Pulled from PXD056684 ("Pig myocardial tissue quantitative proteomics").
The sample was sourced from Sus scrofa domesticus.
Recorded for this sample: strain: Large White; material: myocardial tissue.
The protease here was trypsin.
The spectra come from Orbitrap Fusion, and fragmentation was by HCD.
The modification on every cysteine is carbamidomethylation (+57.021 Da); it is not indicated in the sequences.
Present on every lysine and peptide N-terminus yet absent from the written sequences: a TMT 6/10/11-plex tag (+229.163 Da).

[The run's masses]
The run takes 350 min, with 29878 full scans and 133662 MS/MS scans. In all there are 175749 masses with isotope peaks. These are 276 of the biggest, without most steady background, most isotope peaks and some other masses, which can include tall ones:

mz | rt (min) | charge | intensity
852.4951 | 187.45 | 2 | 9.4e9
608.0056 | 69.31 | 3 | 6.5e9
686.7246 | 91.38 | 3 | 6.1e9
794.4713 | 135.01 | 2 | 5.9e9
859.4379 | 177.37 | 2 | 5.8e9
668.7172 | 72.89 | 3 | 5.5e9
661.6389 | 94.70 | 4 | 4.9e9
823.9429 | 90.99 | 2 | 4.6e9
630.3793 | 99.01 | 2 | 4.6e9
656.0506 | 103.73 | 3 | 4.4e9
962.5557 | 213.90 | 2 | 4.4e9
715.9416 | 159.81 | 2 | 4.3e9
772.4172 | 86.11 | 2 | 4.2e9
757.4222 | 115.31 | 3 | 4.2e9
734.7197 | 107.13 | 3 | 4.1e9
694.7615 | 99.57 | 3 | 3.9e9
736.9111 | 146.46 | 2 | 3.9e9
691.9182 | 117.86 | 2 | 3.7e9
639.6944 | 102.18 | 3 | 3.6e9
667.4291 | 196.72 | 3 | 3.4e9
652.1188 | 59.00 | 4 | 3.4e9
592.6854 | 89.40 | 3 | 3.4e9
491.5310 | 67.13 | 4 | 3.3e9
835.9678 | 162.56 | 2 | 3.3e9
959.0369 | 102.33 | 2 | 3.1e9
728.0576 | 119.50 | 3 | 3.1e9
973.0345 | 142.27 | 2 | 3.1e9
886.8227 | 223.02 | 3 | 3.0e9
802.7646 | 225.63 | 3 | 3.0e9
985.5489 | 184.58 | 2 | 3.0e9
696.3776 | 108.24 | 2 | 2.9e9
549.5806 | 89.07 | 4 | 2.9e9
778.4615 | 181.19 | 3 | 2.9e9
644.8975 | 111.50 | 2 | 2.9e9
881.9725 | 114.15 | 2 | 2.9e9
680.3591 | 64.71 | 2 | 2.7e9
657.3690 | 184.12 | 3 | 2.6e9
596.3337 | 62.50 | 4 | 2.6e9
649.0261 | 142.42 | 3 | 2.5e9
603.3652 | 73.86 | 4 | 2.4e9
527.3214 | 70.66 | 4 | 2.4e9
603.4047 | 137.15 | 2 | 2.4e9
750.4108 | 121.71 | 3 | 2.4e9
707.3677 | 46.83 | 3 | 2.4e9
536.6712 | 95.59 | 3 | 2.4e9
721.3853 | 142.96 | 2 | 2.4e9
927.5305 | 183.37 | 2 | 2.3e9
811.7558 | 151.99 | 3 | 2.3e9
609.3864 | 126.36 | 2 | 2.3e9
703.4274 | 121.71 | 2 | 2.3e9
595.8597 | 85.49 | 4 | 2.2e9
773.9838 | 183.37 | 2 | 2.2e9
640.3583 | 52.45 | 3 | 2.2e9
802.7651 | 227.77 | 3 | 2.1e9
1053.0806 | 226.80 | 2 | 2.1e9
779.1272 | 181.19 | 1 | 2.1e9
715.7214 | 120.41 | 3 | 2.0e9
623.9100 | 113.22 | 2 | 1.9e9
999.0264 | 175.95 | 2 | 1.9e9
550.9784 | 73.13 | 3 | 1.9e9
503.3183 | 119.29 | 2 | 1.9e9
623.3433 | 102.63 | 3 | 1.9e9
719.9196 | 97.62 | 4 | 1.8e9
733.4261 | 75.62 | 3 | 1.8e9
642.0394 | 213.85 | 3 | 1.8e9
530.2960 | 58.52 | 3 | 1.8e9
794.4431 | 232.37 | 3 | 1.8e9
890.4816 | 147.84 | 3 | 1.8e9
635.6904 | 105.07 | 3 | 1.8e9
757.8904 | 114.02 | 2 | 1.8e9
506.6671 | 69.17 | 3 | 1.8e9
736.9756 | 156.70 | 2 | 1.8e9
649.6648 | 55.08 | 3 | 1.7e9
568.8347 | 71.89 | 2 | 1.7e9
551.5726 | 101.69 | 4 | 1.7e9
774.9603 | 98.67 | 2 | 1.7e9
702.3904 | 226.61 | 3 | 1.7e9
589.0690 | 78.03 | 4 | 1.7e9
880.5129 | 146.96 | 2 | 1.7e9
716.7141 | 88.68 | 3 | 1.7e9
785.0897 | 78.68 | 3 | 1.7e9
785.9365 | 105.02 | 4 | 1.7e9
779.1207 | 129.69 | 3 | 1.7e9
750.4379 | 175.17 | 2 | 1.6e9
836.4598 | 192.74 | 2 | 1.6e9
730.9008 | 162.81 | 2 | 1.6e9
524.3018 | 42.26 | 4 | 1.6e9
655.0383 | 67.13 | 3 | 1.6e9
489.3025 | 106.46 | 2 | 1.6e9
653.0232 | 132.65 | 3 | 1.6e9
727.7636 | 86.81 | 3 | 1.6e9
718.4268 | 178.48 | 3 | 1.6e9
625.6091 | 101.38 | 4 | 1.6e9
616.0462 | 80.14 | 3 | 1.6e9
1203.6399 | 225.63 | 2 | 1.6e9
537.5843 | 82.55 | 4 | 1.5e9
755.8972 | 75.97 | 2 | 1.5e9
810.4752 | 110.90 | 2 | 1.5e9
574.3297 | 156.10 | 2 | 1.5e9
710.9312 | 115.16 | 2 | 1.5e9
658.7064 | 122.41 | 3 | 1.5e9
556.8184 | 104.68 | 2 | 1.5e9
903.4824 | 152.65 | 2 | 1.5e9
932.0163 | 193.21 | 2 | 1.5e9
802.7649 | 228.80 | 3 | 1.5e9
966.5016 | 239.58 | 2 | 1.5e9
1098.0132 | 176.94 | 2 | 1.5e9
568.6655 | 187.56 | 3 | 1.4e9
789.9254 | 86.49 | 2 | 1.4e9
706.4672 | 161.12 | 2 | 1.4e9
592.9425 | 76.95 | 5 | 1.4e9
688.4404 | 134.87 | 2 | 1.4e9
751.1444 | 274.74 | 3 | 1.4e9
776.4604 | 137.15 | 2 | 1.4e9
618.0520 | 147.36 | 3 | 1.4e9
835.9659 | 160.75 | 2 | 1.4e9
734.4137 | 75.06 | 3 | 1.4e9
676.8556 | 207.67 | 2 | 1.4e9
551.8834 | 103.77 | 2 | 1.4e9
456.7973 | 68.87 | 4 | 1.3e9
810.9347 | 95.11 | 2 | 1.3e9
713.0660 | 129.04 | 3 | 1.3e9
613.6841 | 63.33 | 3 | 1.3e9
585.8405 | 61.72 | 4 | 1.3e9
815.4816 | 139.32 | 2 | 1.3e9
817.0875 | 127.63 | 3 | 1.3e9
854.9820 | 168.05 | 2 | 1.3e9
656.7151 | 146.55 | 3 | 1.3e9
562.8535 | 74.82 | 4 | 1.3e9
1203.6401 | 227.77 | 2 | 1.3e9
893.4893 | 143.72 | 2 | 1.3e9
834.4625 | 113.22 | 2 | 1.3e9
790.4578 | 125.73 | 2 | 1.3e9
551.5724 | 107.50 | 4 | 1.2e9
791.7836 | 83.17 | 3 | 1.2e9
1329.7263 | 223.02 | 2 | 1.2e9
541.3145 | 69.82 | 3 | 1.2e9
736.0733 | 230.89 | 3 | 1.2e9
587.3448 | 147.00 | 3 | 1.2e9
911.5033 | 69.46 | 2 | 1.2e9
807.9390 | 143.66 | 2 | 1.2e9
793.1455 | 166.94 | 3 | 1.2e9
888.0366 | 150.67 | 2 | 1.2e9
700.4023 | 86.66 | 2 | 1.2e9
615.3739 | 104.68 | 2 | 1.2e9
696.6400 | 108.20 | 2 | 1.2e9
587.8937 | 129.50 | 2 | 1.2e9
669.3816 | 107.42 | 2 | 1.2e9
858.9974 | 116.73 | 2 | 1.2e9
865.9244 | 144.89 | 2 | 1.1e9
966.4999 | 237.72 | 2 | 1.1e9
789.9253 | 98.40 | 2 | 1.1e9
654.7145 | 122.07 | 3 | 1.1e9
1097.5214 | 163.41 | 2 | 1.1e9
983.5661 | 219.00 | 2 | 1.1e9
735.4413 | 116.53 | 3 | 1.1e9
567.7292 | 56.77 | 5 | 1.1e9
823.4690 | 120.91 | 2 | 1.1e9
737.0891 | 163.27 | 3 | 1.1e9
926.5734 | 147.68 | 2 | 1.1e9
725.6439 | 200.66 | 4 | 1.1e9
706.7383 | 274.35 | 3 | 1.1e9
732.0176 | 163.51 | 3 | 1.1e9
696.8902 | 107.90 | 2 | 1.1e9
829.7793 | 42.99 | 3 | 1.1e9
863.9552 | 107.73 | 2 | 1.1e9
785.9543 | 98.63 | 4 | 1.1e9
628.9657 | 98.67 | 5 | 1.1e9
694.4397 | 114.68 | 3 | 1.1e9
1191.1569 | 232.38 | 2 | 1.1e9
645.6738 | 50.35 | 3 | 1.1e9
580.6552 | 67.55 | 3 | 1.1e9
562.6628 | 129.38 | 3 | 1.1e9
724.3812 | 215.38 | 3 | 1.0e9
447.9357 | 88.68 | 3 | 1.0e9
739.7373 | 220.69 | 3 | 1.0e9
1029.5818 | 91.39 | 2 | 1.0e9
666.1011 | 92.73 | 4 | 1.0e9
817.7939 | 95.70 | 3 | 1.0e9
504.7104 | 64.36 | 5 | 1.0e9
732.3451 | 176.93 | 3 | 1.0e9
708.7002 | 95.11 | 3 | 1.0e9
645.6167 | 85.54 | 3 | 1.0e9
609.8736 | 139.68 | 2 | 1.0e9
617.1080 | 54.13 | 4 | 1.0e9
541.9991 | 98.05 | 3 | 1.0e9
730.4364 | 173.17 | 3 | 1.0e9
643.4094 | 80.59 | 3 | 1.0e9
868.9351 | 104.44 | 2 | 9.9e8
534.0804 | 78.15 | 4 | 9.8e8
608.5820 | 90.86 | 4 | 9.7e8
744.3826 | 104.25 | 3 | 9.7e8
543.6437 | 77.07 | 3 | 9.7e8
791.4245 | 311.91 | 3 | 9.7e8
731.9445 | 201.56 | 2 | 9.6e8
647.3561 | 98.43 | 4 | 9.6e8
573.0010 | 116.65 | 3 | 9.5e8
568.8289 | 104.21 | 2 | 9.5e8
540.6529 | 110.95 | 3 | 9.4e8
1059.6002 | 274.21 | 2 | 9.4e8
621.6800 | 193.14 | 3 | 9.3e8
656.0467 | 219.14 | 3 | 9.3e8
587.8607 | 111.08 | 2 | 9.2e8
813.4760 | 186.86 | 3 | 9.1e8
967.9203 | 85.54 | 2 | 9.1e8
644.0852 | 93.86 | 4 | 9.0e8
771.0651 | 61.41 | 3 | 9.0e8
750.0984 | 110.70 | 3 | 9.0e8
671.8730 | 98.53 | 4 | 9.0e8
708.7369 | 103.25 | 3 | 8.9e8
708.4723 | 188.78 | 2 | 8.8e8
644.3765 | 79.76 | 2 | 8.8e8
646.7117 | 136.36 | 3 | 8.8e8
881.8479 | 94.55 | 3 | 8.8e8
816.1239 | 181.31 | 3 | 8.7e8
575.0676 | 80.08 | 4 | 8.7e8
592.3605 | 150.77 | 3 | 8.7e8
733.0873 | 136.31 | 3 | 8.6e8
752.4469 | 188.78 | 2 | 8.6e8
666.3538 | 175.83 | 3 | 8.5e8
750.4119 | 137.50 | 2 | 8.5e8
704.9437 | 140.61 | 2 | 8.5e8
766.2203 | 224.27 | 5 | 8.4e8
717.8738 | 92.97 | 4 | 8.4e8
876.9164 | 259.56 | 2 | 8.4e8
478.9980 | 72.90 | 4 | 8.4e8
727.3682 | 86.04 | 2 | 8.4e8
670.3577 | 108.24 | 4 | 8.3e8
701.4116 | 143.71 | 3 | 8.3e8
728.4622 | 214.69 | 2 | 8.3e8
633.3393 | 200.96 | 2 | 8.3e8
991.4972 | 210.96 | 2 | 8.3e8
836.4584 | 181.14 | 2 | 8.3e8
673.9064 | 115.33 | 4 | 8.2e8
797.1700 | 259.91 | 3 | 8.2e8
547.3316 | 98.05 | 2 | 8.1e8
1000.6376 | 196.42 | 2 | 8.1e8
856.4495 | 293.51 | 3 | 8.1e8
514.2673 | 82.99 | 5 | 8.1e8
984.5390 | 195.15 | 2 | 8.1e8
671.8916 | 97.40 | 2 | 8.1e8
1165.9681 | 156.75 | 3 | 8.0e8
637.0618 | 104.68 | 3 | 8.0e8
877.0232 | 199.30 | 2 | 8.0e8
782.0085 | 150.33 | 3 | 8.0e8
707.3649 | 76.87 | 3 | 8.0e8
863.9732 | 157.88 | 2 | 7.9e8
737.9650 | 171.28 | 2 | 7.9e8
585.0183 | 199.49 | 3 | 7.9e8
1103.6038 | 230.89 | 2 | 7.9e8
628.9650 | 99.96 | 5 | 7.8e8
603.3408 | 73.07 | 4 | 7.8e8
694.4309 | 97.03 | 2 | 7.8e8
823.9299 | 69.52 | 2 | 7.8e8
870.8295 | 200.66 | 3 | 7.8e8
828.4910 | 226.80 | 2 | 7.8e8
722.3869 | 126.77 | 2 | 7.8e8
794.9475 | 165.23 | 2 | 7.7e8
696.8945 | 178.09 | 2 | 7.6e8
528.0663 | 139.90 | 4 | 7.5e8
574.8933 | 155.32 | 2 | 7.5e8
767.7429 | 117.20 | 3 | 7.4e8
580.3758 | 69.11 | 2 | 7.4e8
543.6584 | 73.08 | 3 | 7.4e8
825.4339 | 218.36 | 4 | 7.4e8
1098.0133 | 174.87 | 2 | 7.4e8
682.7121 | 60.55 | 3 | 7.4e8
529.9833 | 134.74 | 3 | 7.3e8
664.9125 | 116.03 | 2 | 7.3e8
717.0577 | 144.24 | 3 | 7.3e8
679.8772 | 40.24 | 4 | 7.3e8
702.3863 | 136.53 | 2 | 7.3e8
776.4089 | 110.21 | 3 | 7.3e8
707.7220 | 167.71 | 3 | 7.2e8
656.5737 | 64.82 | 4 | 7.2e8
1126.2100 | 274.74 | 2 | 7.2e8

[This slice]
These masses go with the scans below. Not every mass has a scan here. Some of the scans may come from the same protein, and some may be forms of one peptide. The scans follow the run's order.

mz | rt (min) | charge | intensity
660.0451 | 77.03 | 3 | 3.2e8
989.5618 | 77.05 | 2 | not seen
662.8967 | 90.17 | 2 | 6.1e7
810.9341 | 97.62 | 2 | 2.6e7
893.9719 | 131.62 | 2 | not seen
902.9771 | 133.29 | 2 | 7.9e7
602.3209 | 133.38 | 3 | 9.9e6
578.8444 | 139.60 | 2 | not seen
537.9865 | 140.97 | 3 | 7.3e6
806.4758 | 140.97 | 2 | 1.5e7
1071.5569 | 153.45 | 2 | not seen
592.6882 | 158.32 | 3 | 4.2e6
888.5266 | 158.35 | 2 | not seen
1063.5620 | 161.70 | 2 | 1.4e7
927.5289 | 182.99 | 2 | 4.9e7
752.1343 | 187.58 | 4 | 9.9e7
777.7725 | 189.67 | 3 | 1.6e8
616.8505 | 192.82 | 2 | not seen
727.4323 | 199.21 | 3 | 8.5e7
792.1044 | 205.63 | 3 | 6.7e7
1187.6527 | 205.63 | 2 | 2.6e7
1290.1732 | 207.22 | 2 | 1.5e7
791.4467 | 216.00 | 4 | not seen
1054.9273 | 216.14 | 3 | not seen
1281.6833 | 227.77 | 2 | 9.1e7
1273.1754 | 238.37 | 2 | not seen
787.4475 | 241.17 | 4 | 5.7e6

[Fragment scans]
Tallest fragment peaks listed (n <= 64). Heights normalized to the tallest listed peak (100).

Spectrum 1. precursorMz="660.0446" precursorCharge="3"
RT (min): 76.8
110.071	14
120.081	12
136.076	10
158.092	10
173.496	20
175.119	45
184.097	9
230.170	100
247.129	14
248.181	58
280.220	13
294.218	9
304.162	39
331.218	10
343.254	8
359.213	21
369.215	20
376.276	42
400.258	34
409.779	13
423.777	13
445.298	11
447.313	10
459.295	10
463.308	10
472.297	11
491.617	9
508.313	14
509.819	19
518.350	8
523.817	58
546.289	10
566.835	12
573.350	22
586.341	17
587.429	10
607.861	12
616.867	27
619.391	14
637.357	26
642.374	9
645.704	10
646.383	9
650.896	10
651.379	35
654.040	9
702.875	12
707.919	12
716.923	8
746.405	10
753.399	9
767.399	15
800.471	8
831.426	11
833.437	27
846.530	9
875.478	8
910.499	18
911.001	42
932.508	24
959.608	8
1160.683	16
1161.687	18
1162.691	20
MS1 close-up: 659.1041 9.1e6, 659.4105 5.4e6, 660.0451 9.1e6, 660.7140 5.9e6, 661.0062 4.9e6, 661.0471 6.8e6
Top candidate: KTGTAEVSSILEER, 0.99
Source protein: ATP synthase F(1) complex subunit alpha, mitochondrial (ATP5F1A, P80021)
Ions assigned:
y1-NH3 158.092
y1 175.119
tag ion 230.170
b1^2 294.218
y2 304.162
b4^2 423.777
b5^2 459.295
b6^2 523.817
y4 546.289
b7^2 573.350
b1 587.429
b8-H2O^2 607.861
b8^2 616.867
b9-H2O^2 651.379
precursor-H2O^3 654.040
b10-H2O^2 707.919
b10^2 716.923
y6 746.405
y7 833.437
y8 932.508

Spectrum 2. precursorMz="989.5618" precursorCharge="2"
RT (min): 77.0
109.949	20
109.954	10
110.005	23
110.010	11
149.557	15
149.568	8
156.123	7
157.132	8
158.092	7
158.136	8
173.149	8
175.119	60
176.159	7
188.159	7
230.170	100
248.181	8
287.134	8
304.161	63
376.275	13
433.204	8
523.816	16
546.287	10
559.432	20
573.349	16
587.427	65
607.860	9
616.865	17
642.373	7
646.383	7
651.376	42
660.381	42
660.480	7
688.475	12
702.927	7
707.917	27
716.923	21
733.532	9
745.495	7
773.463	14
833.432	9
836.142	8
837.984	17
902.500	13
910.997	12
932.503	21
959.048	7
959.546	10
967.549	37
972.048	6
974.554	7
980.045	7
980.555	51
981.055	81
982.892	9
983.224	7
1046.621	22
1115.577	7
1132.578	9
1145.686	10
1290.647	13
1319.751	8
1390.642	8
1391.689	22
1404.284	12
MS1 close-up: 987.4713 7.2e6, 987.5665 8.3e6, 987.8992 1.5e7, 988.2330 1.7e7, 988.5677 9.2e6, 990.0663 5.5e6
Same neutral mass as scan 1, in a different charge state and at about the same time. Recurring here: scan 1's b7^2, b8^2, b10^2, y1, y2, y4, y7 and y8.
Top candidate: KTGTAEVSSILEER, 0.99
Source protein: ATP synthase F(1) complex subunit alpha, mitochondrial (ATP5F1A, P80021)
Ions assigned:
y1-NH3 158.092
y1 175.119
tag ion 230.170
y2-NH3 287.134
y2 304.161
y3 433.204
y4 546.287
a1 559.432
b7^2 573.349
b1 587.427
b8-H2O^2 607.860
b8^2 616.865
b9-H2O^2 651.376
b9^2 660.381
a2 660.480
b2 688.475
b10-H2O^2 707.917
b10^2 716.923
b3 745.495
b11^2 773.463
y7 833.432
b12^2 837.984
b13^2 902.500
y8 932.503
precursor-H2O^2 980.555
precursor-NH3^2 981.055
b6 1046.621
y10 1132.578
b7 1145.686
y12 1290.647
b9 1319.751
y13 1391.689

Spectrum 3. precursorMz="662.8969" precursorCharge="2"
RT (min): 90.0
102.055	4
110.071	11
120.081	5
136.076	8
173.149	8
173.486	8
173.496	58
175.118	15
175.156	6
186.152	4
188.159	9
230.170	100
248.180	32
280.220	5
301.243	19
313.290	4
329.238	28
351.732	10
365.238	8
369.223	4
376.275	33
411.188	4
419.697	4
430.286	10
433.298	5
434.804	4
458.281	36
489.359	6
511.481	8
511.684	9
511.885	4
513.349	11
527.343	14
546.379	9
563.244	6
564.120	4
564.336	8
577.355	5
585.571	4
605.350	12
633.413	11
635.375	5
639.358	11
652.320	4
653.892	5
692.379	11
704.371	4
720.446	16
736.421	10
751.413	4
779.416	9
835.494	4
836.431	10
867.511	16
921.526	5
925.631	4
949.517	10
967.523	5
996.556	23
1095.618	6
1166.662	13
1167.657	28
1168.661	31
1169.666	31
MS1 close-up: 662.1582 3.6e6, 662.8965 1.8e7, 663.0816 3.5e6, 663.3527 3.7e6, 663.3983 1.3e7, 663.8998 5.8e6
Top candidate: VEFSSGLK, 0.99
Source protein: ATP synthase F(1) complex subunit alpha, mitochondrial (ATP5F1A, P80021)
Ions assigned:
imm(E) 102.055
imm(F) 120.081
tag ion 230.170
a1 301.243
b1 329.238
y1 376.275
a2 430.286
b2 458.281
y2 489.359
y3 546.379
a3 577.355
b3 605.350
y4 633.413
precursor-H2O^2 653.892
b4 692.379
y5 720.446
a5 751.413
b5 779.416
b6 836.431
y6 867.511
a7 921.526
b7 949.517
y7 996.556

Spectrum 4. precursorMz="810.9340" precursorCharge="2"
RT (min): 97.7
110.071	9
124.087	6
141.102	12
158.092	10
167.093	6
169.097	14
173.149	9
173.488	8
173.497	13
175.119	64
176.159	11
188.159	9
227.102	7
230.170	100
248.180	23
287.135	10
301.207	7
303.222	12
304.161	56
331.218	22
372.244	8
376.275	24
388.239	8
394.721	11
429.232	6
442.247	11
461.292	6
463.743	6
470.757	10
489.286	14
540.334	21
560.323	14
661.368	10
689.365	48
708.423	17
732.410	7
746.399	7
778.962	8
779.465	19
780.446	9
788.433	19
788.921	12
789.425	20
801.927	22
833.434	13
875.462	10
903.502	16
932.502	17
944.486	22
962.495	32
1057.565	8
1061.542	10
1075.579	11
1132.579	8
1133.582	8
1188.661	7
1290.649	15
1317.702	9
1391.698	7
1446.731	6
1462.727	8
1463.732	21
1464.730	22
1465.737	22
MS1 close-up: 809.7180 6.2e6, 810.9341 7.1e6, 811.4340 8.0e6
Compared with scan 2, the neutral mass is about 357.26 Da lighter. Recurring here: that scan's y1, y2, y7, y8, y10 and y12. Moved by the same mass: that scan's b2 to 331.218 (b1 here), b3 to 388.239 (b2 here), b6 to 689.365 (b5 here), b7 to 788.433 (b6 here), b9 to 962.495 (b8 here).
Top candidate: TGTAEVSSILEER, 0.99
Source protein: ATP synthase F(1) complex subunit alpha, mitochondrial (ATP5F1A, P80021)
Ions assigned:
y1-NH3 158.092
y1 175.119
tag ion 230.170
y2-NH3 287.135
a1 303.222
y2 304.161
b1 331.218
b2 388.239
a3 461.292
b3 489.286
b4 560.323
a5 661.368
b5 689.365
y6 746.399
b6 788.433
precursor-H2O^2 801.927
y7 833.434
b7 875.462
y8 932.502
b8-H2O 944.486
b8 962.495
b9-H2O 1057.565
y9 1061.542
b9 1075.579
y10 1132.579
y10 iso1 1133.582
b10 1188.661
y12 1290.649
b11 1317.702

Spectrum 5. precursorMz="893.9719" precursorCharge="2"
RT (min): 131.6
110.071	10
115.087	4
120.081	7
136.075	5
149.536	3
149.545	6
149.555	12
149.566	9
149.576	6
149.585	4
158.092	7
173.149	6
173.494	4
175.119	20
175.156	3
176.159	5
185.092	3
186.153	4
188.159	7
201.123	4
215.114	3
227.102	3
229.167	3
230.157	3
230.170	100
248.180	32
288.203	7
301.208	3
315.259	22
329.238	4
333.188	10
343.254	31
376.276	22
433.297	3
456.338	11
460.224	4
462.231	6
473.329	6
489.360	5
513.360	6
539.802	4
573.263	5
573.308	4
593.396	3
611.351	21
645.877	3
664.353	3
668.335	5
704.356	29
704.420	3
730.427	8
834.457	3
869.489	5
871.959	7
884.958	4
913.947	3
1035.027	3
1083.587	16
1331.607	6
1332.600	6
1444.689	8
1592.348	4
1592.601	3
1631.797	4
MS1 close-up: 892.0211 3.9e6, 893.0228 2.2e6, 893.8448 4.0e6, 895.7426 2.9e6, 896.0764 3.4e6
Top candidate: ILGAD(-h2o)TSVDLEETGR, 0.50 / ILGADTSVD(-h2o)LEETGR, 0.30 / another sequence or form, 0.20
The doubt is over which residue is modified.
Source protein: ATP synthase F(1) complex subunit alpha, mitochondrial (ATP5F1A, P80021), if the peptide is right
Ions assigned for the leading candidate:
y1-NH3 158.092
y1 175.119
y2-NH3 215.114
tag ion 230.170
a1 315.259
y3 333.188
b1 343.254
b2 456.338
y4 462.231
b3 513.360
y5-H2O 573.263
y6 704.356
b7 869.489
b9 1083.587
y13 1331.607
y13 iso1 1332.600
y14 1444.689

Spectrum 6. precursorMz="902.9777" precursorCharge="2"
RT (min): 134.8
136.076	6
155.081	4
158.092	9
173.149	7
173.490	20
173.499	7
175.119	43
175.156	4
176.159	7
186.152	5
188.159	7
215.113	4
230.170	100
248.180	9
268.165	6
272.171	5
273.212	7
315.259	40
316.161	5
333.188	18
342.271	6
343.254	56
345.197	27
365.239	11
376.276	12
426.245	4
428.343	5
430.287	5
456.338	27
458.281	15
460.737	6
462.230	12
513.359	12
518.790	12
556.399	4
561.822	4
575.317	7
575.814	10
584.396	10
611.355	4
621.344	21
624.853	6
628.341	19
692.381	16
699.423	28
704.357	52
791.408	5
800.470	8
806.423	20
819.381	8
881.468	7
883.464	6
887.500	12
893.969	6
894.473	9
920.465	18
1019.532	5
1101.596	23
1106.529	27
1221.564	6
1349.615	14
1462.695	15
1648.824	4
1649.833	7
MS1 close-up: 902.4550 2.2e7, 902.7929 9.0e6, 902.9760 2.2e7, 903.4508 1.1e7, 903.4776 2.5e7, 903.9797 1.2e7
Top candidate: ILGADTSVDLEETGR, 0.99
Source protein: ATP synthase F(1) complex subunit alpha, mitochondrial (ATP5F1A, P80021)
Ions assigned:
y1-NH3 158.092
y1 175.119
y2-NH3 215.113
tag ion 230.170
a1 315.259
y3-NH3 316.161
y3 333.188
b1 343.254
a2 428.343
b2 456.338
y4 462.230
b3 513.359
a4 556.399
b4 584.396
b5 699.423
y6 704.357
b6 800.470
y7 819.381
b7 887.500
precursor-H2O^2 893.969
precursor-H2O^2 iso1 894.473
b9 1101.596
y10 1106.529
y11 1221.564
y13 1349.615
y14 1462.695

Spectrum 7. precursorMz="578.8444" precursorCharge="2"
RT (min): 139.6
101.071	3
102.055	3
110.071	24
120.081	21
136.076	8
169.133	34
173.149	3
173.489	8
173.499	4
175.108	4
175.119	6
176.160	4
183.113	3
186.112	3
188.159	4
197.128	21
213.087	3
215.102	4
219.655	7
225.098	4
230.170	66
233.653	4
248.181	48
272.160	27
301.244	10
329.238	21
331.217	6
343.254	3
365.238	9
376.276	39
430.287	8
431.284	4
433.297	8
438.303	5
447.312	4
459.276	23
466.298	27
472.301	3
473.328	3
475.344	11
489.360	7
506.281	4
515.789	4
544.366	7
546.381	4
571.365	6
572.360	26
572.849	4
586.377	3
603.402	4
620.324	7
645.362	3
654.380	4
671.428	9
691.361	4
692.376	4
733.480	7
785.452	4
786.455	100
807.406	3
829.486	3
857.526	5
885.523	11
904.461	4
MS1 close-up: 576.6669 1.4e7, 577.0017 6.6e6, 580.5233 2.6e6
Top candidate: TGAIVDVPVG, 0.99
Source protein: ATP synthase F(1) complex subunit alpha, mitochondrial (ATP5F1A, P80021)
Ions assigned:
y2 175.108
tag ion 230.170
y3 272.160
b1 331.217
a3 431.284
b3 459.276
a4 544.366
b4 572.360
b5 671.428
b6 786.455
a7 857.526
b7 885.523

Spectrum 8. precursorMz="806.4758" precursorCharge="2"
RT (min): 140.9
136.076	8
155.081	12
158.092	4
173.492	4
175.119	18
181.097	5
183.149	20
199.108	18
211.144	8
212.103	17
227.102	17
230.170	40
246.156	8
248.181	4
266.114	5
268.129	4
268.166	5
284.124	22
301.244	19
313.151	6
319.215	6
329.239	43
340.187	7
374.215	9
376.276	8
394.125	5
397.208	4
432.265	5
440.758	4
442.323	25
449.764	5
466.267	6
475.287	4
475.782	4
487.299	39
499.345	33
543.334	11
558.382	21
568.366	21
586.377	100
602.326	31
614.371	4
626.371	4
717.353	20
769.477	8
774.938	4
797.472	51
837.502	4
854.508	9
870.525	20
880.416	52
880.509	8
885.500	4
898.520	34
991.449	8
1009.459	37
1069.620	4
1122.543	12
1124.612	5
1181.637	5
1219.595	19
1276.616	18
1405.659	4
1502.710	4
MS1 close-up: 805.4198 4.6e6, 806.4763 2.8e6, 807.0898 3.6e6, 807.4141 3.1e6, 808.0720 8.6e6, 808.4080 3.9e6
Top candidate: VVDALGNAID(-h2o)GK, 0.85 / another sequence or form, 0.15
Source protein: ATP synthase F(1) complex subunit alpha, mitochondrial (ATP5F1A, P80021)
Ions assigned:
tag ion 230.170
a1 301.244
b1 329.239
y1 376.276
b3 543.334
a4 586.377
b4 614.371
y4-NH3 626.371
precursor-H2O^2 797.472
a7 870.525
b7-H2O 880.509
y7 885.500
b7 898.520
y9 1069.620

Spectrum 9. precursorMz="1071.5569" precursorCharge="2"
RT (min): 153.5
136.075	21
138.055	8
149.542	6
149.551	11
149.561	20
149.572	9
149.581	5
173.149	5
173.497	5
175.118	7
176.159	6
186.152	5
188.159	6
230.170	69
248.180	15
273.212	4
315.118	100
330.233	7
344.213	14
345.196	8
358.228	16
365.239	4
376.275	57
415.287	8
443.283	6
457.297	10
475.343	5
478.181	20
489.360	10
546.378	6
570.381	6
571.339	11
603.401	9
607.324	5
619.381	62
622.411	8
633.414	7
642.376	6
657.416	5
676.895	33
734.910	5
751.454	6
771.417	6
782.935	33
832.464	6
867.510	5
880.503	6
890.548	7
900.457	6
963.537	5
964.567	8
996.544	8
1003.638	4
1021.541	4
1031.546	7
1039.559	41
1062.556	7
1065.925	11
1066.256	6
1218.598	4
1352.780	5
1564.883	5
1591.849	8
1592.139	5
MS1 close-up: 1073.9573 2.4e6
Relative to scan 3, this peptide measures about 817.32 Da heavier. The peaks in common include scan 3's y1, y2, y3, y4, y6 and y7.
Top candidate: NVQAEEM(ox)VEFSSGLK, 0.99
Source protein: ATP synthase F(1) complex subunit alpha, mitochondrial (ATP5F1A, P80021)
Ions assigned:
tag ion 230.170
b1 344.213
y1 376.275
a2 415.287
b2 443.283
y2 489.360
y3 546.378
b3 571.339
y4 633.414
b4 642.376
b5 771.417
y6 867.510
b6 900.457
y7 996.544
precursor-CH4SO^2 1039.559
precursor-H2O^2 1062.556

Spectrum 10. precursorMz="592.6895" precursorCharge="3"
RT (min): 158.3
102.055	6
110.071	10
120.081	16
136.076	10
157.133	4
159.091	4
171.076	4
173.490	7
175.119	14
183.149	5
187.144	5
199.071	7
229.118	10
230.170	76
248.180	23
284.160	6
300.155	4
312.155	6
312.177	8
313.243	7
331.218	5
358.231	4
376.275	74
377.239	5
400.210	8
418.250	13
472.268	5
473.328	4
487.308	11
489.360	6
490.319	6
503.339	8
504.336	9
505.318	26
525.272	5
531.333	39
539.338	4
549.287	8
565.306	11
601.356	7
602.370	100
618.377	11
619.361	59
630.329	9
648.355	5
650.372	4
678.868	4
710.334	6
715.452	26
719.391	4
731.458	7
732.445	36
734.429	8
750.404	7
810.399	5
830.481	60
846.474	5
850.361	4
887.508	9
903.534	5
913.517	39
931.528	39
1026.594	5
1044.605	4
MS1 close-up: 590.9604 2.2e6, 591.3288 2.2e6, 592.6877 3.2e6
Top candidate: TSIAIDTIINQ(deam)K, 0.70 / TSIAIDTIIN(deam)QK, 0.30
The doubt is over which residue is modified.
Source protein: ATP synthase F(1) complex subunit alpha, mitochondrial (ATP5F1A, P80021)
Ions assigned for the leading candidate:
internal-ID 229.118
tag ion 230.170
internal-AID 300.155
b1 331.218
y1 376.275
b2 418.250
y2-H2O 487.308
a3 503.339
y2 505.318
b3 531.333
b4 602.370
y3 619.361
b5 715.452
y4 732.445
b6 830.481
a7 903.534
b7-H2O 913.517
b7 931.528
b8-H2O 1026.594
b8 1044.605

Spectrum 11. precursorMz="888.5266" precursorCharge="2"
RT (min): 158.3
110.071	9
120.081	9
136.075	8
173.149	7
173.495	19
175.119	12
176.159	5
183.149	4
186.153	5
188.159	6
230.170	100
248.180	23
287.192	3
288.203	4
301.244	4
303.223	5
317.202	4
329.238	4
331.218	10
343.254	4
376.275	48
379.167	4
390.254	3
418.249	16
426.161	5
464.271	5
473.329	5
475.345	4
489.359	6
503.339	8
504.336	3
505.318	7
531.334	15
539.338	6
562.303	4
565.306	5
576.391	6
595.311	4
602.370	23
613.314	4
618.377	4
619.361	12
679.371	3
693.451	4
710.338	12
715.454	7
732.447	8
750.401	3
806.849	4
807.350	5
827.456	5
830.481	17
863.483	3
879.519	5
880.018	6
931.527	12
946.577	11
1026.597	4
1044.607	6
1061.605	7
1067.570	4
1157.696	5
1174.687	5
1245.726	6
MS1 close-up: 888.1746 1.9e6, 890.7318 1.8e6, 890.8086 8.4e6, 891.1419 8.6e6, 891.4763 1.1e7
Top candidate: TSIAIDTIINQ(deam)K, 0.95
Source protein: ATP synthase F(1) complex subunit alpha, mitochondrial (ATP5F1A, P80021)
Ions assigned:
tag ion 230.170
a1 303.223
b1 331.218
y1 376.275
a2 390.254
b2 418.249
a3 503.339
y2 505.318
b3 531.334
b4 602.370
y3 619.361
b5 715.454
y4 732.447
b6 830.481
precursor-H2O^2 879.519
precursor-NH3^2 880.018
b7 931.527
y6 946.577
b8-H2O 1026.597
b8 1044.607
y7 1061.605
b9 1157.696
y8 1174.687
y9 1245.726

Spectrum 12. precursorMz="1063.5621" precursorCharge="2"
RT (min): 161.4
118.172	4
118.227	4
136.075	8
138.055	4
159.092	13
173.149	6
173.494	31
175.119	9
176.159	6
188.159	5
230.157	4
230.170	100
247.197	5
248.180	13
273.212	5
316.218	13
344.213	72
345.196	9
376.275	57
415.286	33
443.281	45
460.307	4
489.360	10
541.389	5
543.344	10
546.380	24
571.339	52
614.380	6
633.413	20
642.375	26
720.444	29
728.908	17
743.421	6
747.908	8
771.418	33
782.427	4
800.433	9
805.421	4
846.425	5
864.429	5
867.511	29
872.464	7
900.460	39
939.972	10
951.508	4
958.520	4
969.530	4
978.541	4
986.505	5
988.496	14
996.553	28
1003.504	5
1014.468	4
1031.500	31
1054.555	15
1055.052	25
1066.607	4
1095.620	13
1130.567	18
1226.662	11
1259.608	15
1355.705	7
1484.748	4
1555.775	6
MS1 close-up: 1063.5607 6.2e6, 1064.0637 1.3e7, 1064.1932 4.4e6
Compared with scan 9, the neutral mass is about 15.99 Da lighter. Recurring here: that scan's b5, b6, y1, y2, y3, y4, y6 and y7.
Top candidate: NVQAEEMVEFSSGLK, 0.99
Source protein: ATP synthase F(1) complex subunit alpha, mitochondrial (ATP5F1A, P80021)
Ions assigned:
tag ion 230.170
a1 316.218
b1 344.213
y1 376.275
a2 415.286
b2 443.281
y2 489.360
a3 543.344
y3 546.380
b3 571.339
a4 614.380
y4 633.413
b4 642.375
y5 720.444
a5 743.421
b5 771.418
y6 867.511
a6 872.464
b6 900.460
y7-H2O 978.541
y7 996.553
a7 1003.504
b7-NH3 1014.468
b7 1031.500
precursor-H2O^2 1054.555
precursor-NH3^2 1055.052
y8 1095.620
b8 1130.567
y9 1226.662
b9 1259.608
y10 1355.705
y11 1484.748
y12 1555.775

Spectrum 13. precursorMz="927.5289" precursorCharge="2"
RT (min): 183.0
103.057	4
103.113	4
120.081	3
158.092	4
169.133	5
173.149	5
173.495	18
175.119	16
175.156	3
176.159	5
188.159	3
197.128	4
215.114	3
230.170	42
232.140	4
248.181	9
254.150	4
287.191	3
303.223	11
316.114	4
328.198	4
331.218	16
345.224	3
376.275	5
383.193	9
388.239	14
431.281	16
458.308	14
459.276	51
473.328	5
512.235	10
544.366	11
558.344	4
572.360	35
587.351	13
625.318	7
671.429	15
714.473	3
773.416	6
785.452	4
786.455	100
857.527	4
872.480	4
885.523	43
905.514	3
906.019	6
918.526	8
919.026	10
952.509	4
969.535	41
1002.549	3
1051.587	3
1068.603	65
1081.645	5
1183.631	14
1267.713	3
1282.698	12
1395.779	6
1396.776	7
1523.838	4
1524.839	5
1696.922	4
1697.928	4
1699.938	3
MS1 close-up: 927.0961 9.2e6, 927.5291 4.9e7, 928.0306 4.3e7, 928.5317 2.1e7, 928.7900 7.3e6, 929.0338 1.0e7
Against scan 7, the neutral mass is about 697.37 Da heavier. Recurring here: scan 7's b1, b3, b4, b5, b6 and b7. Moved by the same mass: that scan's y2 to 872.480 (y8 here), y3 to 969.535 (y9 here).
Top candidate: TGAIVDVPVGEELLGR, 0.99
Source protein: ATP synthase F(1) complex subunit alpha, mitochondrial (ATP5F1A, P80021)
Ions assigned:
y1-NH3 158.092
internal-VP-CO 169.133
y1 175.119
internal-VP 197.128
y2-NH3 215.114
tag ion 230.170
y2 232.140
internal-PVG 254.150
a1 303.223
internal-GEE 316.114
y3-NH3 328.198
b1 331.218
y3 345.224
internal-PVGE 383.193
b2 388.239
a3 431.281
y4 458.308
b3 459.276
internal-PVGEE 512.235
a4 544.366
b4 572.360
y5 587.351
internal-PVGEEL 625.318
b5 671.429
y7 773.416
b6 786.455
a7 857.527
y8 872.480
b7 885.523
precursor-H2O^2 918.526
precursor-H2O^2 iso1 919.026
y9-NH3 952.509
y9 969.535
y10-NH3 1051.587
y10 1068.603
b9 1081.645
y11 1183.631
b11 1267.713
y12 1282.698
y13 1395.779
y13 iso1 1396.776
y15 1523.838
y15 iso1 1524.839

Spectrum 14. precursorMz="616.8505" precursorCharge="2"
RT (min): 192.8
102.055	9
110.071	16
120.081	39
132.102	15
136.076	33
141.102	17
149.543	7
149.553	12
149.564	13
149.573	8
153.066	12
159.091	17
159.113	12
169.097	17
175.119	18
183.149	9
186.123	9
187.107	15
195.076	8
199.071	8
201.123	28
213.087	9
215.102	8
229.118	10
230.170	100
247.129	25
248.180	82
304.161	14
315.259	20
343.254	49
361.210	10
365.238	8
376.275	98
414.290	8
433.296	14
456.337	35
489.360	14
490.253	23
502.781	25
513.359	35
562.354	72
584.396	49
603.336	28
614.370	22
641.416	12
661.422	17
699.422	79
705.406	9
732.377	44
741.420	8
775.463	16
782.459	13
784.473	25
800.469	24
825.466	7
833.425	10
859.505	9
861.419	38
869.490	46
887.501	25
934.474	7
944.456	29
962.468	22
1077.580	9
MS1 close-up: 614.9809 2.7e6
Compared with scan 6, the neutral mass is about 572.25 Da lighter. The peaks in common include that scan's b1, b2, b3, b4, b5, b6 and b7. Moved by the same mass: that scan's y6 to 132.102 (y1 here), y7 to 247.129 (y2 here).
Top candidate: ILGADTSVDL, 0.99
Source protein: ATP synthase F(1) complex subunit alpha, mitochondrial (ATP5F1A, P80021)
Ions assigned:
y1 132.102
y2-H2O 229.118
tag ion 230.170
y2 247.129
a1 315.259
b1 343.254
b2 456.337
b3 513.359
b4 584.396
b5 699.422
b6-H2O 782.459
b6 800.469
a7 859.505
b7-H2O 869.490
b7 887.501

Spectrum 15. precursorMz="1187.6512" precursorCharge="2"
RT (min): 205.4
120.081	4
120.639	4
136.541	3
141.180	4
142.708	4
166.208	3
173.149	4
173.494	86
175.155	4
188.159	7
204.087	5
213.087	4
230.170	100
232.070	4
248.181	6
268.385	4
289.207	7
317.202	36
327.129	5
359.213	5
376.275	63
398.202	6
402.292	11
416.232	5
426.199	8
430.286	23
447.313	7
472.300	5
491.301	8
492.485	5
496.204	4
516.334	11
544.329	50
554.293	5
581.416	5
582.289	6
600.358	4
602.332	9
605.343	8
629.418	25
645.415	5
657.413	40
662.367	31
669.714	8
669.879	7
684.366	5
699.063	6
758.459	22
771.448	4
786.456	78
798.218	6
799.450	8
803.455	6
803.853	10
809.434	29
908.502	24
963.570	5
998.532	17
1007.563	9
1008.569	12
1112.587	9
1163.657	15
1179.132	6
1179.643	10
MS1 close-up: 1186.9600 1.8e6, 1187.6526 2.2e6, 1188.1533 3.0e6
Top candidate: SLNLEPDNVGVVVFGNDK, 0.99
Source protein: ATP synthase F(1) complex subunit alpha, mitochondrial (ATP5F1A, P80021)
Ions assigned:
imm(F) 120.081
internal-PD 213.087
tag ion 230.170
a1 289.207
b1 317.202
internal-PDN 327.129
y1 376.275
a2 402.292
internal-PDNV 426.199
b2 430.286
y2 491.301
a3 516.334
b3 544.329
internal-PDNVGV 582.289
y3 605.343
a4 629.418
b4 657.413
y4 662.367
a5 758.459
b5 786.456
y5 809.434
y6 908.502
b7 998.532
y7 1007.563
b8 1112.587
y9 1163.657
precursor-NH3^2 1179.132
precursor-NH3^2 iso1 1179.643

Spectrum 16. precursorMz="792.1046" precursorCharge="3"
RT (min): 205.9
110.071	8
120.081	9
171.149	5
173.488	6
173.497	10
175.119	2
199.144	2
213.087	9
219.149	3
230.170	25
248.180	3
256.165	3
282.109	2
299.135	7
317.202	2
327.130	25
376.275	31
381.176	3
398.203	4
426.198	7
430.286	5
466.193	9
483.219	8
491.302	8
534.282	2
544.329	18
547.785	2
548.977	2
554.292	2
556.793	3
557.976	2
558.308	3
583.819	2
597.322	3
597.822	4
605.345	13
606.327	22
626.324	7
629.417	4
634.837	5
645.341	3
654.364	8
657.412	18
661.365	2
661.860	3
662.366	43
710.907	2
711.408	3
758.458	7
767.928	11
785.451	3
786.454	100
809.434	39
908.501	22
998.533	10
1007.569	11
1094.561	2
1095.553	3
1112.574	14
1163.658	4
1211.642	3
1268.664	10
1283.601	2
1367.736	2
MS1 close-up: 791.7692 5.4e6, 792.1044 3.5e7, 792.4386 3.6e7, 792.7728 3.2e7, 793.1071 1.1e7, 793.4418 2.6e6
Same neutral mass as scan 15, in a different charge state. Recurring here: scan 15's y1, y2, y3, y4, y5, y6, y7 and y9.
Top candidate: SLNLEPDNVGVVVFGNDK, 0.99
Source protein: ATP synthase F(1) complex subunit alpha, mitochondrial (ATP5F1A, P80021)
Ions assigned:
imm(F) 120.081
internal-VV-CO 171.149
internal-VV 199.144
internal-PD 213.087
tag ion 230.170
internal-VGV 256.165
b1 317.202
internal-PDN 327.130
y1 376.275
internal-PDNV 426.198
b2 430.286
internal-PDNVG 483.219
y2 491.302
b3 544.329
y3 605.345
a4 629.417
y4-NH3 645.341
b4 657.412
y4 662.366
a5 758.458
b5 786.454
y5 809.434
y6 908.501
b7 998.533
y7 1007.569
b8-H2O 1094.561
b8-NH3 1095.553
b8 1112.574
y9 1163.658
b9 1211.642
b10 1268.664
b11 1367.736

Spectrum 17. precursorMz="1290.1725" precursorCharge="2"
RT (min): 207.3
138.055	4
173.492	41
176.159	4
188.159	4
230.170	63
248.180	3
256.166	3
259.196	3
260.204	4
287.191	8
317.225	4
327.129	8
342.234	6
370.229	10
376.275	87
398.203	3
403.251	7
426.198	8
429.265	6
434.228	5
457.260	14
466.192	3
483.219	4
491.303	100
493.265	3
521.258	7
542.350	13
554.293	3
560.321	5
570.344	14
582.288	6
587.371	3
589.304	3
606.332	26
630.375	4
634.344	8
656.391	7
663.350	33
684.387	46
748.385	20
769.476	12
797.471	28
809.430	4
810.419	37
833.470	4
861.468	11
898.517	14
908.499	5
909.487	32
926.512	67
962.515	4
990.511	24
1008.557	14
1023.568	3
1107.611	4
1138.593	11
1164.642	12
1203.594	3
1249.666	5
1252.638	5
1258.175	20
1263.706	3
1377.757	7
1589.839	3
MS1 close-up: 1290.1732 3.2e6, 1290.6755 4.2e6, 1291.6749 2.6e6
Top candidate: GM(ox)SLNLEPDNVGVVVFGN(deam)DK, 0.99
Source protein: ATP synthase F(1) complex subunit alpha, mitochondrial (ATP5F1A, P80021)
Ions assigned:
tag ion 230.170
internal-VGV 256.166
a1 259.196
b1 287.191
internal-PDN 327.129
b2-CH4SO 370.229
y1 376.275
internal-PDNV 426.198
b2 434.228
b3-CH4SO 457.260
internal-PDNVG 483.219
y2 491.303
a3 493.265
b3 521.258
b4-CH4SO 570.344
internal-PDNVGV 582.288
y3-NH3 589.304
y3 606.332
b4 634.344
y4 663.350
b5-CH4SO 684.387
b5 748.385
b6-CH4SO 797.471
y5 810.419
a6 833.470
b6 861.468
y6 909.487
b7-CH4SO 926.512
a7 962.515
b7 990.511
y7 1008.557
b8-CH4SO 1023.568
b9-CH4SO 1138.593
y9 1164.642
b10-CH4SO 1252.638
precursor-CH4SO^2 1258.175
y10 1263.706
y11 1377.757
y13 1589.839

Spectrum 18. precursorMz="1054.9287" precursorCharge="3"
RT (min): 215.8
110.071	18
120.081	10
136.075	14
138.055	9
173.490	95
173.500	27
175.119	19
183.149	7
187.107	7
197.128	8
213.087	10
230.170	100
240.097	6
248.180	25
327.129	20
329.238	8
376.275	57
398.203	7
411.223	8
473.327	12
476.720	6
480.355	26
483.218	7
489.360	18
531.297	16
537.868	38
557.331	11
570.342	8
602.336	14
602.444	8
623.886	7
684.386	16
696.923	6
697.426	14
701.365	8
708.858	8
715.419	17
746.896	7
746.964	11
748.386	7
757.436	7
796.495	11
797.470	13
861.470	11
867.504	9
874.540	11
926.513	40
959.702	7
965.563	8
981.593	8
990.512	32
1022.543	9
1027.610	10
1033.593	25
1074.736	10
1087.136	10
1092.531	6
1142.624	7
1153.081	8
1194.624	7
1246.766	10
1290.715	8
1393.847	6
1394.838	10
Against scan 17, the neutral mass is about 583.43 Da heavier. The peaks in common include scan 17's b5, b6, b7 and y1. Shifted by that mass: scan 17's y2 to 1074.736 (y5 here), y4 to 1246.766 (y7 here), y5 to 1393.847 (y8 here).
Top candidate: GM(ox)SLNLEPDNVGVVVFGN(deam)DKLIK, 0.98
Source protein: ATP synthase F(1) complex subunit alpha, mitochondrial (ATP5F1A, P80021)
Ions assigned:
imm(F) 120.081
tag ion 230.170
internal-PDN 327.129
y1 376.275
y4^2 480.355
internal-PDNVG 483.218
y2 489.360
y5^2 537.868
b4-CH4SO 570.342
y3 602.444
y7^2 623.886
b5-CH4SO 684.386
y8^2 697.426
y9^2 746.964
b5 748.386
y10^2 796.495
b6-CH4SO 797.470
b6 861.470
y12^2 874.540
b7-CH4SO 926.513
y4 959.702
b7 990.512
precursor-CH4SO^3 1033.593
y5 1074.736
y16^2 1087.136
y7 1246.766
y8 1393.847
y8 iso1 1394.838

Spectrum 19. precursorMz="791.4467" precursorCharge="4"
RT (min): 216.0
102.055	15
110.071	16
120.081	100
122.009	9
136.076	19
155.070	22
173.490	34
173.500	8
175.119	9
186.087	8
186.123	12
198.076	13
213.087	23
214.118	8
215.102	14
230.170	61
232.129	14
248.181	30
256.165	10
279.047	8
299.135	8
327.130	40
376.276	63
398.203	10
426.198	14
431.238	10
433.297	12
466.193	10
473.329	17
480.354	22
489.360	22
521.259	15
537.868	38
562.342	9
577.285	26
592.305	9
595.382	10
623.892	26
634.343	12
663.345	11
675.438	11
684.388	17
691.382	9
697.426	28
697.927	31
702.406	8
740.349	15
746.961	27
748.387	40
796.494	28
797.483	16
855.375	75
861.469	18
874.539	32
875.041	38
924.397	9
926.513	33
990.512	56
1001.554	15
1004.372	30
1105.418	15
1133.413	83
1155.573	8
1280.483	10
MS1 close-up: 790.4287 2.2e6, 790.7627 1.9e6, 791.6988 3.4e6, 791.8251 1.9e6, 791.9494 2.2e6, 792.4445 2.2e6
The same neutral mass as scan 18, at another charge and at about the same time. The peaks in common include scan 18's y2, y4^2, y5^2, y7^2, y8^2, y9^2, y10^2 and y12^2.
Top candidate: GM(ox)SLNLEPDNVGVVVFGN(deam)DKLIK, 0.99
Source protein: ATP synthase F(1) complex subunit alpha, mitochondrial (ATP5F1A, P80021)
Ions assigned:
imm(E) 102.055
imm(F) 120.081
tag ion 230.170
internal-VGV 256.165
internal-PDN 327.130
y1 376.276
internal-PDNV 426.198
y4^2 480.354
y2 489.360
b3 521.259
y5^2 537.868
y6^2 595.382
y7^2 623.892
b4 634.343
b5-CH4SO 684.388
y8^2 697.426
y8^2 iso1 697.927
y9^2 746.961
b5 748.387
y10^2 796.494
b6 861.469
y12^2 874.539
y12^2 iso1 875.041
b7-CH4SO 926.513
b7 990.512

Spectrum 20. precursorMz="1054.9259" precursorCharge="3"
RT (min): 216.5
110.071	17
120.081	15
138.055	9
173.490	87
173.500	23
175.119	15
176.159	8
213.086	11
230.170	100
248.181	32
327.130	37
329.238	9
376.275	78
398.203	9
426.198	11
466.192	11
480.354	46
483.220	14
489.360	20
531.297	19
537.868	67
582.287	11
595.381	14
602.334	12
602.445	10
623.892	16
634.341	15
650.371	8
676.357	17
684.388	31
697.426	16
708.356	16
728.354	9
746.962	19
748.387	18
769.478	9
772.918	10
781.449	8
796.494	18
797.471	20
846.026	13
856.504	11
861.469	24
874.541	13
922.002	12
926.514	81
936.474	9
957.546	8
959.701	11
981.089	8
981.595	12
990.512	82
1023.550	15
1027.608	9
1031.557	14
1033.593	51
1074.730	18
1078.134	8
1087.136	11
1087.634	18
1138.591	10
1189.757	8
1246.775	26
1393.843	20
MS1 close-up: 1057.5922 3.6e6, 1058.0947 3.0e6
The same neutral mass as scan 19, at another charge and at about the same time. The peaks in common include that scan's y4^2, y5^2, y6^2, y7^2, y8^2, y9^2, y10^2 and y12^2.
Top candidate: GM(ox)SLNLEPDNVGVVVFGN(deam)DKLIK, 0.99
Source protein: ATP synthase F(1) complex subunit alpha, mitochondrial (ATP5F1A, P80021)
Ions assigned:
imm(F) 120.081
internal-PD 213.086
tag ion 230.170
internal-PDN 327.130
y1 376.275
internal-PDNV 426.198
y4^2 480.354
internal-PDNVG 483.220
y2 489.360
y5^2 537.868
internal-PDNVGV 582.287
y6^2 595.381
y3 602.445
y7^2 623.892
b4 634.341
b5-CH4SO 684.388
y8^2 697.426
y9^2 746.962
b5 748.387
y10^2 796.494
b6-CH4SO 797.471
y11^2 846.026
b6 861.469
y12^2 874.541
b7-CH4SO 926.514
y4 959.701
y14^2 981.089
y14^2 iso1 981.595
b7 990.512
precursor-CH4SO^3 1033.593
y5 1074.730
y16-H2O^2 1078.134
y16^2 1087.136
y16^2 iso1 1087.634
b9-CH4SO 1138.591
y6 1189.757
y7 1246.775
y8 1393.843

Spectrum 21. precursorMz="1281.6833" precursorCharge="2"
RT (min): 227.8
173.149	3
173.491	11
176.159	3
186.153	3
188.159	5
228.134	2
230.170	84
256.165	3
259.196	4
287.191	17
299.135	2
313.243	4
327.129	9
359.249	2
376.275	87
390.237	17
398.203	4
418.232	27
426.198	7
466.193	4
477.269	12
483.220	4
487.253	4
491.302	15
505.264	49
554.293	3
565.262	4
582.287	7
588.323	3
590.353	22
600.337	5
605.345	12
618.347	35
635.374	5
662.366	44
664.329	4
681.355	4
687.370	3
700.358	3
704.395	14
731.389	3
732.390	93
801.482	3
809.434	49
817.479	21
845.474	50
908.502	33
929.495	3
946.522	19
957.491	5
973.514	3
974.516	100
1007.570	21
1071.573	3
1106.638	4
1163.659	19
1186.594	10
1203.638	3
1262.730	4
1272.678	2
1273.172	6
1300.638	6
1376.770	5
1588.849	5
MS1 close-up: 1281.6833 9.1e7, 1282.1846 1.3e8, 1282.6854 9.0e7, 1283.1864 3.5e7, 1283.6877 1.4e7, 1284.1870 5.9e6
Against scan 16, the neutral mass is about 188.06 Da heavier. Recurring here: that scan's y1, y2, y3, y4, y5, y6, y7 and y9. Moved by the same mass: that scan's b1 to 505.264 (b3 here), b2 to 618.347 (b4 here), b3 to 732.390 (b5 here), b4 to 845.474 (b6 here), b5 to 974.516 (b7 here).
Top candidate: GMSLNLEPDNVGVVVFGNDK, 0.99
Source protein: ATP synthase F(1) complex subunit alpha, mitochondrial (ATP5F1A, P80021)
Ions assigned:
internal-LN 228.134
tag ion 230.170
internal-VGV 256.165
a1 259.196
b1 287.191
internal-PDN 327.129
y1-NH3 359.249
y1 376.275
a2 390.237
b2 418.232
internal-PDNV 426.198
a3 477.269
internal-PDNVG 483.220
b3-H2O 487.253
y2 491.302
b3 505.264
internal-PDNVGV 582.287
y3-NH3 588.323
a4 590.353
b4-H2O 600.337
y3 605.345
b4 618.347
y4 662.366
a5 704.395
b5 732.390
y5 809.434
a6 817.479
b6 845.474
y6 908.502
a7 946.522
b7-NH3 957.491
b7 974.516
y7 1007.570
b8 1071.573
y8 1106.638
y9 1163.659
b9 1186.594
y10 1262.730
precursor-H2O^2 1272.678
precursor-NH3^2 1273.172
b10 1300.638
y11 1376.770
y13 1588.849

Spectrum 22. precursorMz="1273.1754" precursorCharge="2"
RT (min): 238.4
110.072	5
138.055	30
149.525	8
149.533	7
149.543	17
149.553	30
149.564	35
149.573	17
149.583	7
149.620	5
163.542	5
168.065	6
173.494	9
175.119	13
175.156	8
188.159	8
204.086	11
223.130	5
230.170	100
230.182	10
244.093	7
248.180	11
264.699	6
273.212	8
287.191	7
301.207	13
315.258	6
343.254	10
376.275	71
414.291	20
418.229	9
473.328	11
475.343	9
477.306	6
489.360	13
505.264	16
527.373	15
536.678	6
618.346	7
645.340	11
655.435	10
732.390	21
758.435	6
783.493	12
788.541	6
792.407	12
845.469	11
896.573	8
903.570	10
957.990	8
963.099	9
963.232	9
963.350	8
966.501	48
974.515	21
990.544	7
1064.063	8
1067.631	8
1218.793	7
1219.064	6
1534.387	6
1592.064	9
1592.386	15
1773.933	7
Compared with scan 21, this peptide measures about 17.02 Da lighter. Shared peaks include that scan's b1, b2, b3, b4, b5, b6, b7 and y1. Moved by the same mass: scan 21's y4 to 645.340, y5 to 792.407, y7 to 990.544.
Top candidate: GMSLNLEPDNVGVVVFGN(-nh3)DK, 0.70 / another sequence or form, 0.30
Source protein: ATP synthase F(1) complex subunit alpha, mitochondrial (ATP5F1A, P80021), if the peptide is right
Ions assigned:
tag ion 230.170
b1 287.191
y1 376.275
b2 418.229
b3 505.264
b4 618.346
y4 645.340
b5 732.390
y5 792.407
b6 845.469
b7 974.515
y7 990.544

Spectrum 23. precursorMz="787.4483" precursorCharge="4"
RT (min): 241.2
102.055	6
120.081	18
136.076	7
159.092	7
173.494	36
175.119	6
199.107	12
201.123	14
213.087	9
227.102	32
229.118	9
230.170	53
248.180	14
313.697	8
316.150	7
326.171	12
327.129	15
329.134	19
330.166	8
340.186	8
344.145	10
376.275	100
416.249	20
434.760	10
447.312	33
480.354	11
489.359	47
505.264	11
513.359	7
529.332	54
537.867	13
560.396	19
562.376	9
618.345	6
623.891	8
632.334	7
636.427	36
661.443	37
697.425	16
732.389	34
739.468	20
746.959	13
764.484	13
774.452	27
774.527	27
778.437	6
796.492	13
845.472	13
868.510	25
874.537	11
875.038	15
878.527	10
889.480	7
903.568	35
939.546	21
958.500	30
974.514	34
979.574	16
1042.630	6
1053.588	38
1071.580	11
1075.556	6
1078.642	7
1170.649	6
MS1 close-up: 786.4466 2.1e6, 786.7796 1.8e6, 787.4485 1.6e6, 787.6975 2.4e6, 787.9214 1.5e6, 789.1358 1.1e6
Compared with scan 20, the neutral mass is about 15.99 Da lighter. The peaks in common include that scan's y2, y4^2, y5^2, y7^2, y8^2, y9^2, y10^2 and y12^2. Shifted by that mass: scan 20's b4 to 618.345, b5 to 732.389, b6 to 845.472, b7 to 974.514.
Top candidate: GMSLNLEPDNVGVVVFGN(deam)DKLIK, 0.98
Source protein: ATP synthase F(1) complex subunit alpha, mitochondrial (ATP5F1A, P80021)
Ions assigned:
imm(E) 102.055
imm(F) 120.081
tag ion 230.170
internal-PDN 327.129
internal-LEP 340.186
y1 376.275
y4^2 480.354
y2 489.359
b3 505.264
y5^2 537.867
b4 618.345
y7^2 623.891
y8^2 697.425
b5 732.389
y9^2 746.959
y10^2 796.492
b6 845.472
y12^2 874.537
y12^2 iso1 875.038
b7 974.514

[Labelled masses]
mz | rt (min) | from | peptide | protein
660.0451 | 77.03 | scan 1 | KTGTAEVSSILEER | ATP5F1A
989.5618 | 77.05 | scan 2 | KTGTAEVSSILEER | ATP5F1A
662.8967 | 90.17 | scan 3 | VEFSSGLK | ATP5F1A
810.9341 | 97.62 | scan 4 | TGTAEVSSILEER | ATP5F1A
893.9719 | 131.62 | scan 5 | ILGAD(-h2o)TSVDLEETGR (uncertain) | ATP5F1A, if the peptide is right
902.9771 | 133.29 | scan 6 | ILGADTSVDLEETGR | ATP5F1A
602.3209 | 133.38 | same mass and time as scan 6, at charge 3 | ILGADTSVDLEETGR | ATP5F1A
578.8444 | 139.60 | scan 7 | TGAIVDVPVG | ATP5F1A
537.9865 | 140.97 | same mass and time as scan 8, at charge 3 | VVDALGNAID(-h2o)GK | ATP5F1A
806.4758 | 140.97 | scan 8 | VVDALGNAID(-h2o)GK | ATP5F1A
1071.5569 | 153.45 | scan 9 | NVQAEEM(ox)VEFSSGLK | ATP5F1A
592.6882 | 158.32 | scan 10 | TSIAIDTIINQ(deam)K (site uncertain) | ATP5F1A
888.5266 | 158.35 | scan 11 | TSIAIDTIINQ(deam)K | ATP5F1A
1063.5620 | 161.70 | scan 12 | NVQAEEMVEFSSGLK | ATP5F1A
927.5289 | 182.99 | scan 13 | TGAIVDVPVGEELLGR | ATP5F1A
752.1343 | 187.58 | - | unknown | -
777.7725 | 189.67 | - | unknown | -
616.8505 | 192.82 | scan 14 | ILGADTSVDL | ATP5F1A
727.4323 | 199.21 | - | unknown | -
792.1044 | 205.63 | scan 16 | SLNLEPDNVGVVVFGNDK | ATP5F1A
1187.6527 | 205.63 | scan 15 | SLNLEPDNVGVVVFGNDK | ATP5F1A
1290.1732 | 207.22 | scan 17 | GM(ox)SLNLEPDNVGVVVFGN(deam)DK | ATP5F1A
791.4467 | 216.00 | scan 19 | GM(ox)SLNLEPDNVGVVVFGN(deam)DKLIK | ATP5F1A
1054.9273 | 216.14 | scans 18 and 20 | GM(ox)SLNLEPDNVGVVVFGN(deam)DKLIK | ATP5F1A
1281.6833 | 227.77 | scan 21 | GMSLNLEPDNVGVVVFGNDK | ATP5F1A
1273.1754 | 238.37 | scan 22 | GMSLNLEPDNVGVVVFGN(-nh3)DK (uncertain) | ATP5F1A, if the peptide is right
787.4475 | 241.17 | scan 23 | GMSLNLEPDNVGVVVFGN(deam)DKLIK | ATP5F1A

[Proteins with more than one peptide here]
- Scans 1, 2, 3, 4, 6, 7, 8, 9, 10, 11, 12, 13, 14, 15, 16, 17, 18, 19, 20, 21 and 23: 13 peptides of ATP synthase F(1) complex subunit alpha, mitochondrial (ATP5F1A, P80021). These scans cover residues 45-73, 89-126, 134-161 and 219-230 of its 553 residues. Scans 5 and 22 may belong here too.